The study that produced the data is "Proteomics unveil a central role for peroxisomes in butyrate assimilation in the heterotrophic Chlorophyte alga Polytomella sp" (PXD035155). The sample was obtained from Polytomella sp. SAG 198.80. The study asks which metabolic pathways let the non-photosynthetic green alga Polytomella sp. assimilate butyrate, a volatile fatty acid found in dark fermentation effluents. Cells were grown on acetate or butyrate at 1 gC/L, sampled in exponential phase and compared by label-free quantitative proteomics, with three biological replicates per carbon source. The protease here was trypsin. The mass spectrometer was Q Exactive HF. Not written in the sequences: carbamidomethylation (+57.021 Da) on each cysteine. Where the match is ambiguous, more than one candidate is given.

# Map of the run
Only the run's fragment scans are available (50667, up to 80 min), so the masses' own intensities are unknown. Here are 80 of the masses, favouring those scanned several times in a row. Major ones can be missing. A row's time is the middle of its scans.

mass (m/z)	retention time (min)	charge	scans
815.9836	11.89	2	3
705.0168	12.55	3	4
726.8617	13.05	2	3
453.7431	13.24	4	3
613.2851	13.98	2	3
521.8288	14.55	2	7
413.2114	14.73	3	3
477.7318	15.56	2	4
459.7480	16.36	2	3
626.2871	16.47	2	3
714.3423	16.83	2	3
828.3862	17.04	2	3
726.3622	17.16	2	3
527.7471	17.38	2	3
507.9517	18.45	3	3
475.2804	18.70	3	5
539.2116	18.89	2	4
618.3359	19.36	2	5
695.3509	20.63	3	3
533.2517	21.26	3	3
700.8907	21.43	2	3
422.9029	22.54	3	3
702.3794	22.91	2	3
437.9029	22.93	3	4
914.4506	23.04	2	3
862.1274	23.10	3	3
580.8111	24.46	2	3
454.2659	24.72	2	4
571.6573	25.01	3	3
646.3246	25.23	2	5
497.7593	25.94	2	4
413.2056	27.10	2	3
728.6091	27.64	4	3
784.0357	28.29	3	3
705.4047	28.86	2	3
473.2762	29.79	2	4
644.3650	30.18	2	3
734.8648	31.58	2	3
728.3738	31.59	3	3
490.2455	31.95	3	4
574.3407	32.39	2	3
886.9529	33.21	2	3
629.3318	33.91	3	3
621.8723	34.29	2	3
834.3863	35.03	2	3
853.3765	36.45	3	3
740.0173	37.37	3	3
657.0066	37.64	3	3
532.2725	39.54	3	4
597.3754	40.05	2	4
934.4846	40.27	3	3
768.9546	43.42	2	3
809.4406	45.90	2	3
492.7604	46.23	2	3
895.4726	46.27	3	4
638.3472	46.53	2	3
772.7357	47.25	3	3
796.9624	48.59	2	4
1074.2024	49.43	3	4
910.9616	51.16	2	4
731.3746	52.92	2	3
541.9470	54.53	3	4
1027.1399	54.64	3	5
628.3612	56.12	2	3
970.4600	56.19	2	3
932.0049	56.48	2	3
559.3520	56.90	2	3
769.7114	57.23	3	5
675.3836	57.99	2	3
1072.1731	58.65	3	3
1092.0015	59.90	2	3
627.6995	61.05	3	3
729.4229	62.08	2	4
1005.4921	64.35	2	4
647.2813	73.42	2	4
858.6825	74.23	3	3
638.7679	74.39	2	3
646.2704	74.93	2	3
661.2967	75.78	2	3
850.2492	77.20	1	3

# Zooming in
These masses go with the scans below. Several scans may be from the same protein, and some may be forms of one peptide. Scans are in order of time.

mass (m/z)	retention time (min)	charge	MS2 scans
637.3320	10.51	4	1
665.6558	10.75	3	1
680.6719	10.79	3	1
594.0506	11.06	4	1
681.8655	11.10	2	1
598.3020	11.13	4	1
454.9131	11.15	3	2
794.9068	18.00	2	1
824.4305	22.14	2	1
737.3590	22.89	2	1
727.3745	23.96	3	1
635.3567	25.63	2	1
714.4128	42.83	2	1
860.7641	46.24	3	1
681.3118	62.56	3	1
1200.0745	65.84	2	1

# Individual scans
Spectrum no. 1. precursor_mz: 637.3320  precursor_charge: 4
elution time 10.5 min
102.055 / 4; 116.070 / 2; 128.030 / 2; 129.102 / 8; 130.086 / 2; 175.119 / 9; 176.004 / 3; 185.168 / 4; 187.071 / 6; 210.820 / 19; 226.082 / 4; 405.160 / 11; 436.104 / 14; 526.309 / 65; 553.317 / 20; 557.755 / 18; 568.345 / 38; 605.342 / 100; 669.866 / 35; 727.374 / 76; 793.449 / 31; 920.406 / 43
Assignment: KPVAATPAGENGDESAPTTARPPRR, very likely
Protein: Hyaluronan/mRNA-binding protein domain-containing protein (PPAR00522_LOCUS22063, A0A7S0YTE5, Polytomella parva)
Peak assignments:
imm. E	102.06
y1	175.12
int(GE)	187.07
y9^2	526.31
y10-NH3^2	553.32
b6	568.35
y11^2	605.34
y12^2	669.87
y13^2	727.37
b9	793.45

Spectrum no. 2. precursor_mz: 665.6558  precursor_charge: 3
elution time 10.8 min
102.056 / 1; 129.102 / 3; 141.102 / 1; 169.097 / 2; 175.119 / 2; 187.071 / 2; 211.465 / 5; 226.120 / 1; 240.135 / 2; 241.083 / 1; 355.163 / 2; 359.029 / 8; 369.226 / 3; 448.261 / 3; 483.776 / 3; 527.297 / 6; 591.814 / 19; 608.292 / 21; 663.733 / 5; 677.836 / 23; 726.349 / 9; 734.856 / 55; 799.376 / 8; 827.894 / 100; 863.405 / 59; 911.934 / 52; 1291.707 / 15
Assignment: ATPAGENGDESAPTTARPPR, near certain
Protein: Hyaluronan/mRNA-binding protein domain-containing protein (PPAR00522_LOCUS22063, A0A7S0YTE5, Polytomella parva)
Peak assignments:
imm. E	102.06
int(PA-CO)	141.10
int(PA)	169.10
y1	175.12
int(GE)	187.07
int(PAGE)	355.16
y3	369.23
y8^2	448.26
y9^2	483.78
y10^2	527.30
y11^2	591.81
y18^3	608.29
y13^2	677.84
y14-NH3^2	726.35
y14^2	734.86
y15^2	799.38
y16^2	827.89
y17^2	863.41
y18^2	911.93

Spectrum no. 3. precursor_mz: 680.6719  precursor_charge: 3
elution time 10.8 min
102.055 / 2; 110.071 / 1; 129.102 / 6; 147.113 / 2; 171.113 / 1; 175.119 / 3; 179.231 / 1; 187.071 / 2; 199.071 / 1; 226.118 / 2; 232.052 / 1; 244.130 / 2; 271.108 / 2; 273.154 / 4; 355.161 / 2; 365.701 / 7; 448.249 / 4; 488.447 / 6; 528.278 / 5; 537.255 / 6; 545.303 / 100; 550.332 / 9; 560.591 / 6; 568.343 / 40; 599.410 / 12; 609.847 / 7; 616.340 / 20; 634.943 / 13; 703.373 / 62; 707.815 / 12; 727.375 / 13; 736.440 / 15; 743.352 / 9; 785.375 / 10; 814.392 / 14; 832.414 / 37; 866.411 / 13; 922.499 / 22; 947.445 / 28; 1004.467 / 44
Relative to scan 1, this peptide measures about 506.31 Da lighter. Recurring here: that scan's b6 and y1. Moved by the same mass, divided by the ion's charge: that scan's y9^2 to 273.15 (y5^2 here).
Assignment: KPVAATPAGENGDESAPTTAR, near certain
Protein: Hyaluronan/mRNA-binding protein domain-containing protein (PPAR00522_LOCUS22063, A0A7S0YTE5, Polytomella parva)
Peak assignments:
imm. E	102.06
int(VA)	171.11
y1	175.12
int(GE)	187.07
int(PAG)	226.12
int(AAT)	244.13
y5^2	273.15
int(PAGE)	355.16
y4	448.25
y5-NH3	528.28
y5	545.30
b6-H2O	550.33
b6	568.34
y6	616.34
y7	703.37
b8	736.44
y8-H2O	814.39
y8	832.41
b10	922.50
y9	947.45
y10	1004.47

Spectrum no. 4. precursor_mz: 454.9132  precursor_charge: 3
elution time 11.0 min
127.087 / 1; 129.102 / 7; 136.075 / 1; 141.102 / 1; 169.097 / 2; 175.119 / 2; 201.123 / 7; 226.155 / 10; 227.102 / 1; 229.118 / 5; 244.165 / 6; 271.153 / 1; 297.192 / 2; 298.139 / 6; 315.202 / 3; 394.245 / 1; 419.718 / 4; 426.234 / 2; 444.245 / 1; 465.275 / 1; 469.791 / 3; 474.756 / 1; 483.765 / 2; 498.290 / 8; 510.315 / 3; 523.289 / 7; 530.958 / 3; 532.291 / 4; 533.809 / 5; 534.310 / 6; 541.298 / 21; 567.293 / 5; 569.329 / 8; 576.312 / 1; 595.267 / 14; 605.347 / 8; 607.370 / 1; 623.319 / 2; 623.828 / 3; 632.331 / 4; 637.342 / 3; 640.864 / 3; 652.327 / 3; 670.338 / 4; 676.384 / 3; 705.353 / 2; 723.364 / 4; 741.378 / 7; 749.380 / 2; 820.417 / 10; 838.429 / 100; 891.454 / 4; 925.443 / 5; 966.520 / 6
Assignment: VEAPKPAEPEAPK, near certain
Protein: Hyaluronan/mRNA-binding protein domain-containing protein (PPAR00522_LOCUS22063, A0A7S0YTE5, Polytomella parva)
Peak assignments:
y1-H2O	129.10
int(AP-CO)	141.10
int(AP)	169.10
a2	201.12
y2-H2O	226.16
int(EP)	227.10
b2	229.12
y2	244.17
y5^2	271.15
y3-H2O	297.19
int(EAP)	298.14
y3	315.20
int(APKP)	394.25
y8^2	419.72
y4-H2O	426.23
y4	444.25
y9-H2O^2	474.76
y9^2	483.77
y5-H2O	523.29
y10^2	532.29
y5	541.30
int(PAEPEA)	595.27
y12^2	632.33
y6-H2O	652.33
y6	670.34
y7-H2O	723.36
y7	741.38
y8-H2O	820.42
y8	838.43
y9	966.52

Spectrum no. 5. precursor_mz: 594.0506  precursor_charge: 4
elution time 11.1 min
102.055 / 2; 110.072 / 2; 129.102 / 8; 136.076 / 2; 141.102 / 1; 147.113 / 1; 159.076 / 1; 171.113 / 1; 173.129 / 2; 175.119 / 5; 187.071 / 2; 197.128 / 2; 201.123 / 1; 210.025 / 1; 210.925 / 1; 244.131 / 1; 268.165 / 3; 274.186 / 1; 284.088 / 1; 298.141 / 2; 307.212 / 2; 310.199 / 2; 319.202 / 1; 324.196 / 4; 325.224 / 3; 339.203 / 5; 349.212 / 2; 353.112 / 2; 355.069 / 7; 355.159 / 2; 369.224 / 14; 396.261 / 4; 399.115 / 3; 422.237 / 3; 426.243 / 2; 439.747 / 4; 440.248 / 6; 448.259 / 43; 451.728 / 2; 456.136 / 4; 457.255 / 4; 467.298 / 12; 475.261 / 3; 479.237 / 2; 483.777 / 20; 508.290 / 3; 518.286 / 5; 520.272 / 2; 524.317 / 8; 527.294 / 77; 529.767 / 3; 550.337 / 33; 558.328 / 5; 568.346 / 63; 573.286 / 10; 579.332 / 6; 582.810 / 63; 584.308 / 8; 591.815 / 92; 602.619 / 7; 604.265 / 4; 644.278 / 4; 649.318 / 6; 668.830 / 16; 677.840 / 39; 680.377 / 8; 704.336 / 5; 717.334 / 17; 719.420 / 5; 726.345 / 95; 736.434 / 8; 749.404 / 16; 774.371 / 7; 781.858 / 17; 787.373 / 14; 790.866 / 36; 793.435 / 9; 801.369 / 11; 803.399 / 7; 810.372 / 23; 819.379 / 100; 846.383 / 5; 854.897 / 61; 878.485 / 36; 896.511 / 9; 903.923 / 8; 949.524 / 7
Relative to scan 3, this peptide measures about 333.18 Da heavier. Recurring here: scan 3's b6, b8 and y1.
Assignment: KPVAATPAGEN[Ammonia-loss]GDESAPTTARPPR, likely
Protein: Hyaluronan/mRNA-binding protein domain-containing protein (PPAR00522_LOCUS22063, A0A7S0YTE5, Polytomella parva), if the peptide is right
Peak assignments:
imm. E	102.06
int(SA)	159.08
int(VA)	171.11
y1	175.12
int(GE)	187.07
int(PV)	197.13
int(AAT)	244.13
int(PVA)	268.17
int(GEN[Ammonia-loss])	284.09
b3-H2O	307.21
b7-H2O^2	324.20
b3	325.22
int(PVAA)	339.20
y6^2	349.21
int(PAGE)	355.16
y3	369.22
b4	396.26
int(EN[Ammonia-loss]GD)	399.12
int(TARP)	426.24
y8-NH3^2	439.75
int(PVAAT)	440.25
y8^2	448.26
b5	467.30
y9-NH3^2	475.26
y9^2	483.78
y10-H2O^2	518.29
y10^2	527.29
b12-H2O^2	529.77
b6-H2O	550.34
b6	568.35
y5-NH3	579.33
y11-H2O^2	582.81
y11^2	591.82
y18^3	602.62
y13-H2O^2	668.83
y13^2	677.84
y14^2	726.35
b8	736.43
y15-H2O^2	781.86
y15^2	790.87
y16-H2O^2	810.37
y16^2	819.38
y17-NH3^2	846.38
y17^2	854.90
y8-NH3	878.49
y9-NH3	949.52

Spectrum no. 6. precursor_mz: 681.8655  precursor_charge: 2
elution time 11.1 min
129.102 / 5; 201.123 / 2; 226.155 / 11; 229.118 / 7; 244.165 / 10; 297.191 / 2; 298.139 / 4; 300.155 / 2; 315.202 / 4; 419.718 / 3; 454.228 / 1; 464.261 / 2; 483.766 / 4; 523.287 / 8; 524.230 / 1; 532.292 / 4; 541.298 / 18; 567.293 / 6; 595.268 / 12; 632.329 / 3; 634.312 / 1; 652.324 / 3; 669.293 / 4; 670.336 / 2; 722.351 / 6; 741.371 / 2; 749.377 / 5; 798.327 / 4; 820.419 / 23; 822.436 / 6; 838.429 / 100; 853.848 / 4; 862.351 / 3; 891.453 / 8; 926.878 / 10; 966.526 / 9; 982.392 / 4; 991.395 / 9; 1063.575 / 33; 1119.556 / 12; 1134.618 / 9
Same neutral mass as scan 4, at another charge and at about the same time. Recurring here: that scan's y6, y7, y8, y8^2, y9, y9^2, y10^2 and y12^2.
Assignment: VEAPKPAEPEAPK, near certain
Protein: Hyaluronan/mRNA-binding protein domain-containing protein (PPAR00522_LOCUS22063, A0A7S0YTE5, Polytomella parva)
Peak assignments:
y1-H2O	129.10
a2	201.12
y2-H2O	226.16
b2	229.12
y2	244.17
y3-H2O	297.19
int(EAP)	298.14
b3	300.16
y3	315.20
y8^2	419.72
y9^2	483.77
y5-H2O	523.29
int(PAEPE)	524.23
y10^2	532.29
y5	541.30
int(PAEPEA)	595.27
y12^2	632.33
y6-H2O	652.32
y6	670.34
y7	741.37
y8-H2O	820.42
b8	822.44
y8	838.43
y9	966.53
y10	1063.58
b11	1119.56
y11	1134.62

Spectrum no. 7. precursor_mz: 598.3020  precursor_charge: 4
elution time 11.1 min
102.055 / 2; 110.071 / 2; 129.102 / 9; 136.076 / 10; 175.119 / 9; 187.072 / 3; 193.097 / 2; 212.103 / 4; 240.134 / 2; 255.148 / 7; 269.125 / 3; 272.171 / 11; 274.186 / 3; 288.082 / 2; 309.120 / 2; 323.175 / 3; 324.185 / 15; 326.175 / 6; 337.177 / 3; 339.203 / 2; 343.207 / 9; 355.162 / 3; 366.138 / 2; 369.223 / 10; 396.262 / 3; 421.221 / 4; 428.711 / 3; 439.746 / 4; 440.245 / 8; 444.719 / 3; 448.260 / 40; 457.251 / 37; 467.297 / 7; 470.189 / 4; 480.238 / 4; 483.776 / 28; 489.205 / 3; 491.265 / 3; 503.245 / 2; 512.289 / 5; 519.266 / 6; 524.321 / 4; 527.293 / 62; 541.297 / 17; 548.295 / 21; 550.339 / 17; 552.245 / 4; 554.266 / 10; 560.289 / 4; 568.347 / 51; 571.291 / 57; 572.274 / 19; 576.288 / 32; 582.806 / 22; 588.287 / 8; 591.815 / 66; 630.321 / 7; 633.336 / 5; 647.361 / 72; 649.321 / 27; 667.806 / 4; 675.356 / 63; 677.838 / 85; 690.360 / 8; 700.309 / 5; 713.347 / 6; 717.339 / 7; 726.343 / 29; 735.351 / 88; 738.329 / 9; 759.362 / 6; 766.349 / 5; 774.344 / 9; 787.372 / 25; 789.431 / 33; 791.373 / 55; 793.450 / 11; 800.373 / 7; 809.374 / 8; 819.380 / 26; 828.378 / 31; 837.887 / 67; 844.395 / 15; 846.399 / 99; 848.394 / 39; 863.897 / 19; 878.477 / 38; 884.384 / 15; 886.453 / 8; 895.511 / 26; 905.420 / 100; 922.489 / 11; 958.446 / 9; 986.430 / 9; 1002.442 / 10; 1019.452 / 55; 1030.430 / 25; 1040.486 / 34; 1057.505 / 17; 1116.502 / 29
Compared with scan 1, the neutral mass is about 156.12 Da lighter. Shared peaks include scan 1's b6, b9 and y1. Moved by the same mass, divided by the ion's charge: that scan's y9^2 to 448.26 (y8^2 here), y11^2 to 527.29 (y10^2 here), y12^2 to 591.82 (y11^2 here), y13^2 to 649.32 (y12^2 here).
Assignment: KPVAATPAGENGDESAPTTARPPR, near certain
Protein: Hyaluronan/mRNA-binding protein domain-containing protein (PPAR00522_LOCUS22063, A0A7S0YTE5, Polytomella parva)
Peak assignments:
imm. E	102.06
y1	175.12
y2-NH3	255.15
y2	272.17
int(PVAA)	339.20
int(PAGE)	355.16
y3	369.22
b4	396.26
y8-NH3^2	439.75
y8^2	448.26
b5	467.30
y9^2	483.78
y10^2	527.29
b6-H2O	550.34
b6	568.35
y11-H2O^2	582.81
y11^2	591.82
y12^2	649.32
y13^2	677.84
y14-NH3^2	726.34
b9	793.45
y16-NH3^2	819.38
y8-NH3	878.48
y8	895.51

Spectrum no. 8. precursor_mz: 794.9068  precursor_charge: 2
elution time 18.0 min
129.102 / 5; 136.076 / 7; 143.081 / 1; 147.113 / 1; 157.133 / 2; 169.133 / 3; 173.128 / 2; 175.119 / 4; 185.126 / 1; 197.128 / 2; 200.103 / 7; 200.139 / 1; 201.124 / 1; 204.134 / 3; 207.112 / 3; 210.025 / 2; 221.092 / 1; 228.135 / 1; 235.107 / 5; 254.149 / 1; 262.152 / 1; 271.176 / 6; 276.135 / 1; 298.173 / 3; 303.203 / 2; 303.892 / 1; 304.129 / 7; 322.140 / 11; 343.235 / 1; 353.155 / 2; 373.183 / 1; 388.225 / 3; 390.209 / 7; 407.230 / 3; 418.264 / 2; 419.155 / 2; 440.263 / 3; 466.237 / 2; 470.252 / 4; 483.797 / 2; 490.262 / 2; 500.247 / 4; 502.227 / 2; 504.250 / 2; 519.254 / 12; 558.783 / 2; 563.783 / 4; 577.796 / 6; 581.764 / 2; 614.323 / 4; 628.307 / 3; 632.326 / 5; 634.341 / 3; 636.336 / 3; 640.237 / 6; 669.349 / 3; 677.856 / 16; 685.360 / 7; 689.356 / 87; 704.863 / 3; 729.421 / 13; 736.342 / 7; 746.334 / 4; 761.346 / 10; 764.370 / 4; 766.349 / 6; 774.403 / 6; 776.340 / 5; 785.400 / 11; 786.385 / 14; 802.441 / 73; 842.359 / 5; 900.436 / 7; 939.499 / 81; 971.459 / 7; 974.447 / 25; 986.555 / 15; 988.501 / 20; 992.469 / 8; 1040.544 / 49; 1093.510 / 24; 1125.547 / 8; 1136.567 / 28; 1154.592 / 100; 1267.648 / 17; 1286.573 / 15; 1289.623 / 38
Assignment: YASINTHLGIEQSR, near certain
Protein: non-specific serine/threonine protein kinase (PPAR00522_LOCUS7759, A0A7S0UWP0, Polytomella parva)
Peak assignments:
imm. Y	136.08
int(SI-CO)	173.13
y1	175.12
int(IN-CO)	200.14
int(SI)	201.12
a2	207.11
int(IN)	228.14
b2	235.11
y2	262.15
b3-H2O	304.13
b3	322.14
int(NTH)	353.16
y3-NH3	373.18
y3	390.21
int(INTH)	466.24
y8^2	470.25
y4-NH3	502.23
y4	519.25
y10^2	577.80
y5-H2O	614.32
y11^2	634.34
y12-NH3^2	669.35
y12^2	677.86
y6	689.36
y13-NH3^2	704.86
p-NH3^2	786.39
y7	802.44
y8	939.50
y9	1040.54
y10	1154.59

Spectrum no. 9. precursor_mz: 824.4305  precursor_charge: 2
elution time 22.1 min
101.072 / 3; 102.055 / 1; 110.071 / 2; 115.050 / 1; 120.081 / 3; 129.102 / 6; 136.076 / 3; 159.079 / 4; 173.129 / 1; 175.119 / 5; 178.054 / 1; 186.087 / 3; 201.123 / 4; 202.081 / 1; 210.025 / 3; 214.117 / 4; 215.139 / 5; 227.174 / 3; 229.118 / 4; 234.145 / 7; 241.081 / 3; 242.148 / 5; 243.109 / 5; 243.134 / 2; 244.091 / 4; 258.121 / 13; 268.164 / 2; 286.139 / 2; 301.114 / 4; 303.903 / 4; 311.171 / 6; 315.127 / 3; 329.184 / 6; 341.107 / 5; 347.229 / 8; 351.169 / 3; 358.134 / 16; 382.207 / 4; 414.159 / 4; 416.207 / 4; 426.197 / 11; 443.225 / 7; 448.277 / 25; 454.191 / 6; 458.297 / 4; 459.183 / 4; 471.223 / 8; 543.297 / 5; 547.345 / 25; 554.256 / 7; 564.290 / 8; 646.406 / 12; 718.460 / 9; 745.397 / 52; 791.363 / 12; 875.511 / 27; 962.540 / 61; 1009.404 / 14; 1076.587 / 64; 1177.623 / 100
Assignment: GGQDLTNSSAAVVTLSK, near certain
Protein: Uncharacterized protein (PPAR00522_LOCUS5818, A0A7S0UYC4, Polytomella parva)
Peak assignments:
imm. Q	101.07
b2	115.05
y1-H2O	129.10
int(VT-CO)	173.13
int(GQ)	186.09
int(VT)	201.12
int(NS)	202.08
int(LT)	215.14
int(DL)	229.12
y2	234.15
int(AAV)	242.15
b3	243.11
int(QD)	244.09
int(GQD)	301.11
int(LTN-H2O)	311.17
int(LTN)	329.18
b4-NH3	341.11
y3	347.23
b4	358.13
a5	443.23
y4	448.28
b5-NH3	454.19
b5	471.22
y5	547.35
b6-H2O	554.26
y6	646.41
y9	875.51
y10	962.54
y11	1076.59
y12	1177.62

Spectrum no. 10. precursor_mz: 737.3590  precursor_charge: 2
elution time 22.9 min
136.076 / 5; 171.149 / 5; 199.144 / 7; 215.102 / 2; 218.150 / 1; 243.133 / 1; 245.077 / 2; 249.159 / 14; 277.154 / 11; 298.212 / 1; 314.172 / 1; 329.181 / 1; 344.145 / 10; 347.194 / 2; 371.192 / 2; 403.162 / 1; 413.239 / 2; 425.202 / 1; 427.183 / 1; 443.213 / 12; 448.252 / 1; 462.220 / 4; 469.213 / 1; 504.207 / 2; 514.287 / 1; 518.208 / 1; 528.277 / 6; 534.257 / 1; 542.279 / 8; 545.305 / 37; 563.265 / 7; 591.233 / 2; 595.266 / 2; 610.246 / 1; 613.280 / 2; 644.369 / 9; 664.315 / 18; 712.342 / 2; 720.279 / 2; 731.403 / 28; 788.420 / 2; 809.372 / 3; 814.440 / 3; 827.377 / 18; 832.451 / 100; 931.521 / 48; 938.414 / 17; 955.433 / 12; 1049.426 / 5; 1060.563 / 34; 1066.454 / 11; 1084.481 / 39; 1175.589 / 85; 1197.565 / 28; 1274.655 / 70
Assignment: no reliable match
Part of the spectrum fits: VVVDEVTSVPSVSR, 2+, precursor 736.90. Ions: b2 199.14, b3 298.21, b4 413.24, y4 448.25, b5 542.28, y5 545.31, y6 644.37, y7 731.40, y8 832.45, y9 931.52, y10 1060.56, y11 1175.59, y12 1274.66

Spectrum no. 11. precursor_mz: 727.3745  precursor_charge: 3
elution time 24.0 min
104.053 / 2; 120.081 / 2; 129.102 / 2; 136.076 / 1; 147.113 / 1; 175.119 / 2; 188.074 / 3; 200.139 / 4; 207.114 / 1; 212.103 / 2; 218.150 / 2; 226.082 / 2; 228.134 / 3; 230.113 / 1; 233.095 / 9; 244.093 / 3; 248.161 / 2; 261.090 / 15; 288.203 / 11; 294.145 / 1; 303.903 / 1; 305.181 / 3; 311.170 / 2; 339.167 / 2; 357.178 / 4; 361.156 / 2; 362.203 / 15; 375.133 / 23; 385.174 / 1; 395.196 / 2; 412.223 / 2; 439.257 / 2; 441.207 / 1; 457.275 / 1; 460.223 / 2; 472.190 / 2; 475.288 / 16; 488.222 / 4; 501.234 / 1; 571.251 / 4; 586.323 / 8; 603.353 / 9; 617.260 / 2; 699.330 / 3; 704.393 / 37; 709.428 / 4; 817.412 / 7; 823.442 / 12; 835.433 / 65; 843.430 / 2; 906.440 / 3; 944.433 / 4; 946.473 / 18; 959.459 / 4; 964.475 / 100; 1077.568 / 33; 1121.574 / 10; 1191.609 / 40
Assignment: unidentified

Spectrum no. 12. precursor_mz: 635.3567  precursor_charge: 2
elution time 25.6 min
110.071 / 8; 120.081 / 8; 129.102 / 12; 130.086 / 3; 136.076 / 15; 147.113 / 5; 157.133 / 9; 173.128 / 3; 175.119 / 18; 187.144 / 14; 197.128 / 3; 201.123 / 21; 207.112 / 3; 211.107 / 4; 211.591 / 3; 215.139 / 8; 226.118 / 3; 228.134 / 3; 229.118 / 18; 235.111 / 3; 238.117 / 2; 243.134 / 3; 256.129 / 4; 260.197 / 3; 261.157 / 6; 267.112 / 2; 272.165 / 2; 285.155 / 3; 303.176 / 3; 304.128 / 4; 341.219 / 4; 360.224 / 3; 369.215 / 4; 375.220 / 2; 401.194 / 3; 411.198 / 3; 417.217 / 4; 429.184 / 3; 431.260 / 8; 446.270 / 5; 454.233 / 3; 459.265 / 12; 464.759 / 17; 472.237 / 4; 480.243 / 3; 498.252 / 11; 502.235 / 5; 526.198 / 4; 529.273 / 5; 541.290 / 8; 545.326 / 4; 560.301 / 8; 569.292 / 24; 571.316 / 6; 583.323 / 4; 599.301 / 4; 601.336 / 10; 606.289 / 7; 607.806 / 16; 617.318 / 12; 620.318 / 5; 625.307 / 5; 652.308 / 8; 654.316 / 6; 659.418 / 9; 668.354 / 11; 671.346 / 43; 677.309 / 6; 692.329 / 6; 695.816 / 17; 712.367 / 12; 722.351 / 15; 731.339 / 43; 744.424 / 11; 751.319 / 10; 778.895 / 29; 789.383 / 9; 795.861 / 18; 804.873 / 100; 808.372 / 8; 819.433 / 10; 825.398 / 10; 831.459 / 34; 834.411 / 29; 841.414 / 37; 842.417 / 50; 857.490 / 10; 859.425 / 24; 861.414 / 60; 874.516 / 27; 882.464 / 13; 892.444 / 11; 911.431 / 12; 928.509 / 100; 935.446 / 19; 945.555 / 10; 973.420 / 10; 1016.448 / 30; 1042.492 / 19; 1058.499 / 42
Assignment: EVLPSAIEAVNK, near certain
Protein: Uncharacterized protein (PPAR00522_LOCUS16903, A0A7S0VDH0, Polytomella parva)
Peak assignments:
y1-H2O	129.10
y1-NH3	130.09
y1	147.11
a2	201.12
b2-H2O	211.11
b2	229.12
y2	261.16
y3	360.22
y4	431.26
y9^2	464.76
y5	560.30
y7	744.42
y8	831.46
y9	928.51

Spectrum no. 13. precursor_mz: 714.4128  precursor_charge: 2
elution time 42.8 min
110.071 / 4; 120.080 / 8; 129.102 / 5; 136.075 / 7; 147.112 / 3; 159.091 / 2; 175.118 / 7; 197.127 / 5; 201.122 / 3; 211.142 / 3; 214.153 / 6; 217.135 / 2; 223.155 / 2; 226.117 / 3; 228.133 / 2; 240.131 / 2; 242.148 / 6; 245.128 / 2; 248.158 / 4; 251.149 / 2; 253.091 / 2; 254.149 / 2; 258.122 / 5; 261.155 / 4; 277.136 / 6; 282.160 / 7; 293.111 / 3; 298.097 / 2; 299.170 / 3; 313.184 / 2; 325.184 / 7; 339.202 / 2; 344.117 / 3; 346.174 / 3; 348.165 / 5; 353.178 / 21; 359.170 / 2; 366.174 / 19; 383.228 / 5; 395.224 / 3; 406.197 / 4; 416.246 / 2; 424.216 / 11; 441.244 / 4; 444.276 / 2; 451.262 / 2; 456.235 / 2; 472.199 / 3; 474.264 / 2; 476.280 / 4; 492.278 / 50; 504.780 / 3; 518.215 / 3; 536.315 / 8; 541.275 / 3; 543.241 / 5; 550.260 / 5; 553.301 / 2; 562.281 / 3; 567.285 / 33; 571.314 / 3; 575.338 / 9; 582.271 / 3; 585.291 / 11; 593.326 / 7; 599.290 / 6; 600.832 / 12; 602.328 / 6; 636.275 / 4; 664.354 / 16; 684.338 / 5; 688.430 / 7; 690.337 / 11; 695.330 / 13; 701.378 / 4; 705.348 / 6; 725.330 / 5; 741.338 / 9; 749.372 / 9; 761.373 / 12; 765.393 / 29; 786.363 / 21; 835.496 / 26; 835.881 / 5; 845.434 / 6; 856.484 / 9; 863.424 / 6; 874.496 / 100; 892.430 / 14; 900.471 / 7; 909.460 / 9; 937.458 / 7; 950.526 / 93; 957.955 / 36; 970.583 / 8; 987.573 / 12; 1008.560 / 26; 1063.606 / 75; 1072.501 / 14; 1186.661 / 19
Assignment: QLGAAIPLATPFTK, near certain
Protein: Uncharacterized protein (PPAR00522_LOCUS16903, A0A7S0VDH0, Polytomella parva)
Peak assignments:
imm. F	120.08
y1-H2O	129.10
y1	147.11
a2	214.15
b2	242.15
y2	248.16
b3	299.17
int(LGAA)	313.18
int(TPF)	346.17
b4-NH3	353.18
int(PLAT)	383.23
y3	395.22
b5-NH3	424.22
b5	441.24
y4-H2O	474.26
y4	492.28
b6-H2O	536.32
y5	593.33
y6	664.35
b9	835.50
y8-H2O	856.48
y8	874.50
y9	987.57
y12	1186.66

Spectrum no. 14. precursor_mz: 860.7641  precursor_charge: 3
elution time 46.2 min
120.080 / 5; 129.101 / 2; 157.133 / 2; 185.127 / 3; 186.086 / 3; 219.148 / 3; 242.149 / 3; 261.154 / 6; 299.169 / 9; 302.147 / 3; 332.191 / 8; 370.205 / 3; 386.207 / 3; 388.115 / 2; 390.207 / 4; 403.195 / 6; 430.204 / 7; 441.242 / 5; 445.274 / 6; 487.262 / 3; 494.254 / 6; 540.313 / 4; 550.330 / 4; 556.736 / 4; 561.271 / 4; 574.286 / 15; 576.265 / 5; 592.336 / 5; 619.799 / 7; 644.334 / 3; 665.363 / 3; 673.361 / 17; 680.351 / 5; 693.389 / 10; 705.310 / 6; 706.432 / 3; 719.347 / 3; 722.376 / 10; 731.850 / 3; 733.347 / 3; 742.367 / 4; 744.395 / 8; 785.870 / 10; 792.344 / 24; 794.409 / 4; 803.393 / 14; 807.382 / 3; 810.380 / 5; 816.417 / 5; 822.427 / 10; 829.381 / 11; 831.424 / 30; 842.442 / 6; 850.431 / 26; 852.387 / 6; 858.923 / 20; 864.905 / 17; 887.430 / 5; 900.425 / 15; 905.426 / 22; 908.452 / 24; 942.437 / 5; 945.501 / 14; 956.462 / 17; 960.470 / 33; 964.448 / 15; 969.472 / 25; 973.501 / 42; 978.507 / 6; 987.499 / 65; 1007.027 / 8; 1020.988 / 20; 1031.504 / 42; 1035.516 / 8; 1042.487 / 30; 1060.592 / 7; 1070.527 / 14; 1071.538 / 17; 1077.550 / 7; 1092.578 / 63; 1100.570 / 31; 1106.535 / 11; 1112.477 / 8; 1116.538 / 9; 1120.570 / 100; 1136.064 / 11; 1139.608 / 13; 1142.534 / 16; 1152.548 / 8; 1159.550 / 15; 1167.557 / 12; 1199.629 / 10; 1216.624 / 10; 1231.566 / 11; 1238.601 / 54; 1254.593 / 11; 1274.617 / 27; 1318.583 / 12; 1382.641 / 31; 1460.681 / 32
Assignment: NALAAVLQAASSTGSPVHLSEADQSR, near certain
Protein: Uncharacterized protein (PPAR00522_LOCUS5818, A0A7S0UYC4, Polytomella parva)
Peak assignments:
b2	186.09
int(AAV)	242.15
b3	299.17
b4	370.21
y3	390.21
b5	441.24
b6	540.31
y5	576.27
y11^2	619.80
y6	705.31
y14-H2O^2	733.35
y15^2	785.87
y7	792.34
y16^2	829.38
y17^2	864.91
y18^2	900.43
y8	905.43
y19^2	964.45
y20^2	1020.99
y9	1042.49
y21^2	1070.53
y11	1238.60
y13	1382.64

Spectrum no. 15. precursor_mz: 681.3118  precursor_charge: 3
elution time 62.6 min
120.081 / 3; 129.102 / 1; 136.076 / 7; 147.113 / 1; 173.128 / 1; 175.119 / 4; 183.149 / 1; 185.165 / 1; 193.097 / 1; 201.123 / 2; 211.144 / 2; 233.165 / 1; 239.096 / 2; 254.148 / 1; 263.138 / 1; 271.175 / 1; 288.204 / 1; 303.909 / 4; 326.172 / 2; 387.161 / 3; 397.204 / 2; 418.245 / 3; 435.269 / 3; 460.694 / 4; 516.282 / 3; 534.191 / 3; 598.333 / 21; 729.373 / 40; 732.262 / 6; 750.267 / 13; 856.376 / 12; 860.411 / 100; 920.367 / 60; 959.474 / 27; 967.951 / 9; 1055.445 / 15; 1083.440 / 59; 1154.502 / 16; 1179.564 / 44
Assignment: RDDM[Oxidation]ESLGYVMMYFLR, near certain
Protein: non-specific serine/threonine protein kinase (PPAR00522_LOCUS7759, A0A7S0UWP0, Polytomella parva)
Peak assignments:
imm. F	120.08
imm. Y	136.08
int(SL-CO)	173.13
y1	175.12
int(SL)	201.12
int(YV)	263.14
y2-NH3	271.18
y2	288.20
b3	387.16
y3-NH3	418.25
y3	435.27
b8^2	460.69
b4	534.19
y4	598.33
y5	729.37
b6-H2O	732.26
b6	750.27
b8-CH4SO	856.38
y6	860.41
b8	920.37
y7	959.47
a9	1055.45
b9	1083.44
y9	1179.56

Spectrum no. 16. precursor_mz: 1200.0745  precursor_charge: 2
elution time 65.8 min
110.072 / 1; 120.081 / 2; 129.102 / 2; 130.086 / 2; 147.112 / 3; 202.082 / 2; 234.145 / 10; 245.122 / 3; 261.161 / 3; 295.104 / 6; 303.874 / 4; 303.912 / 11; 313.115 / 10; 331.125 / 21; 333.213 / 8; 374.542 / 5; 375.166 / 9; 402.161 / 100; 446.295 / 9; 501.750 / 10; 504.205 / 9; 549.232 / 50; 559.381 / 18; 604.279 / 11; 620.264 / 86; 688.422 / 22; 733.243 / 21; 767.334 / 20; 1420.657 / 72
Assignment: [Acetyl]-SSNAFAFLVDDCENVELLVSK, near certain
Protein: Hyaluronan/mRNA-binding protein domain-containing protein (PPAR00522_LOCUS22063, A0A7S0YTE5, Polytomella parva)
Peak assignments:
imm. F	120.08
y1-H2O	129.10
y1-NH3	130.09
y1	147.11
int(SN)	202.08
y2	234.15
int(FL)	261.16
b3-H2O	313.12
b3	331.13
y3	333.21
b4	402.16
y4	446.30
b5	549.23
y5	559.38
b6	620.26
y6	688.42
b7	767.33
y12	1420.66

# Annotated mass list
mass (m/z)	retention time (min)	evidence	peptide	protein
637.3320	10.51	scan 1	KPVAATPAGENGDESAPTTARPPRR	Hyaluronan/mRNA-binding protein domain-containing protein (A0A7S0YTE5)
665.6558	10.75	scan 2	ATPAGENGDESAPTTARPPR	Hyaluronan/mRNA-binding protein domain-containing protein (A0A7S0YTE5)
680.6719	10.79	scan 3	KPVAATPAGENGDESAPTTAR	Hyaluronan/mRNA-binding protein domain-containing protein (A0A7S0YTE5)
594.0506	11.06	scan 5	KPVAATPAGEN[Ammonia-loss]GDESAPTTARPPR (uncertain)	Hyaluronan/mRNA-binding protein domain-containing protein (A0A7S0YTE5), if the peptide is right
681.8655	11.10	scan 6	VEAPKPAEPEAPK	Hyaluronan/mRNA-binding protein domain-containing protein (A0A7S0YTE5)
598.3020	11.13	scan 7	KPVAATPAGENGDESAPTTARPPR	Hyaluronan/mRNA-binding protein domain-containing protein (A0A7S0YTE5)
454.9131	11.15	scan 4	VEAPKPAEPEAPK	Hyaluronan/mRNA-binding protein domain-containing protein (A0A7S0YTE5)
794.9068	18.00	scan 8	YASINTHLGIEQSR	non-specific serine/threonine protein kinase (A0A7S0UWP0)
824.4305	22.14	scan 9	GGQDLTNSSAAVVTLSK	Uncharacterized protein (A0A7S0UYC4)
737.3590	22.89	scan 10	unlabelled	-
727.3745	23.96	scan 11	unlabelled	-
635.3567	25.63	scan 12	EVLPSAIEAVNK	Uncharacterized protein (A0A7S0VDH0)
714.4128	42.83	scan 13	QLGAAIPLATPFTK	Uncharacterized protein (A0A7S0VDH0)
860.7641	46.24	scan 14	NALAAVLQAASSTGSPVHLSEADQSR	Uncharacterized protein (A0A7S0UYC4)
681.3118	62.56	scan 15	RDDM[Oxidation]ESLGYVMMYFLR	non-specific serine/threonine protein kinase (A0A7S0UWP0)
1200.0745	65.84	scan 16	[Acetyl]-SSNAFAFLVDDCENVELLVSK	Hyaluronan/mRNA-binding protein domain-containing protein (A0A7S0YTE5)

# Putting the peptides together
- Scans 1, 2, 3, 4, 6, 7 and 16: 6 peptides of Hyaluronan/mRNA-binding protein domain-containing protein (PPAR00522_LOCUS22063, A0A7S0YTE5, Polytomella parva). These scans cover residues 2-22, 32-44 and 90-114 of its 187 residues. Scan 5 may belong here too.
- Scans 8 and 15: 2 peptides of non-specific serine/threonine protein kinase (PPAR00522_LOCUS7759, A0A7S0UWP0, Polytomella parva). These scans cover residues 181-210 of its 343 residues.
- Scans 9 and 14: 2 peptides of Uncharacterized protein (PPAR00522_LOCUS5818, A0A7S0UYC4, Polytomella parva). These scans cover residues 13-29 and 343-368 of its 517 residues.
- Scans 12 and 13: 2 peptides of Uncharacterized protein (PPAR00522_LOCUS16903, A0A7S0VDH0, Polytomella parva). These scans cover residues 80-91 and 179-192 of its 473 residues.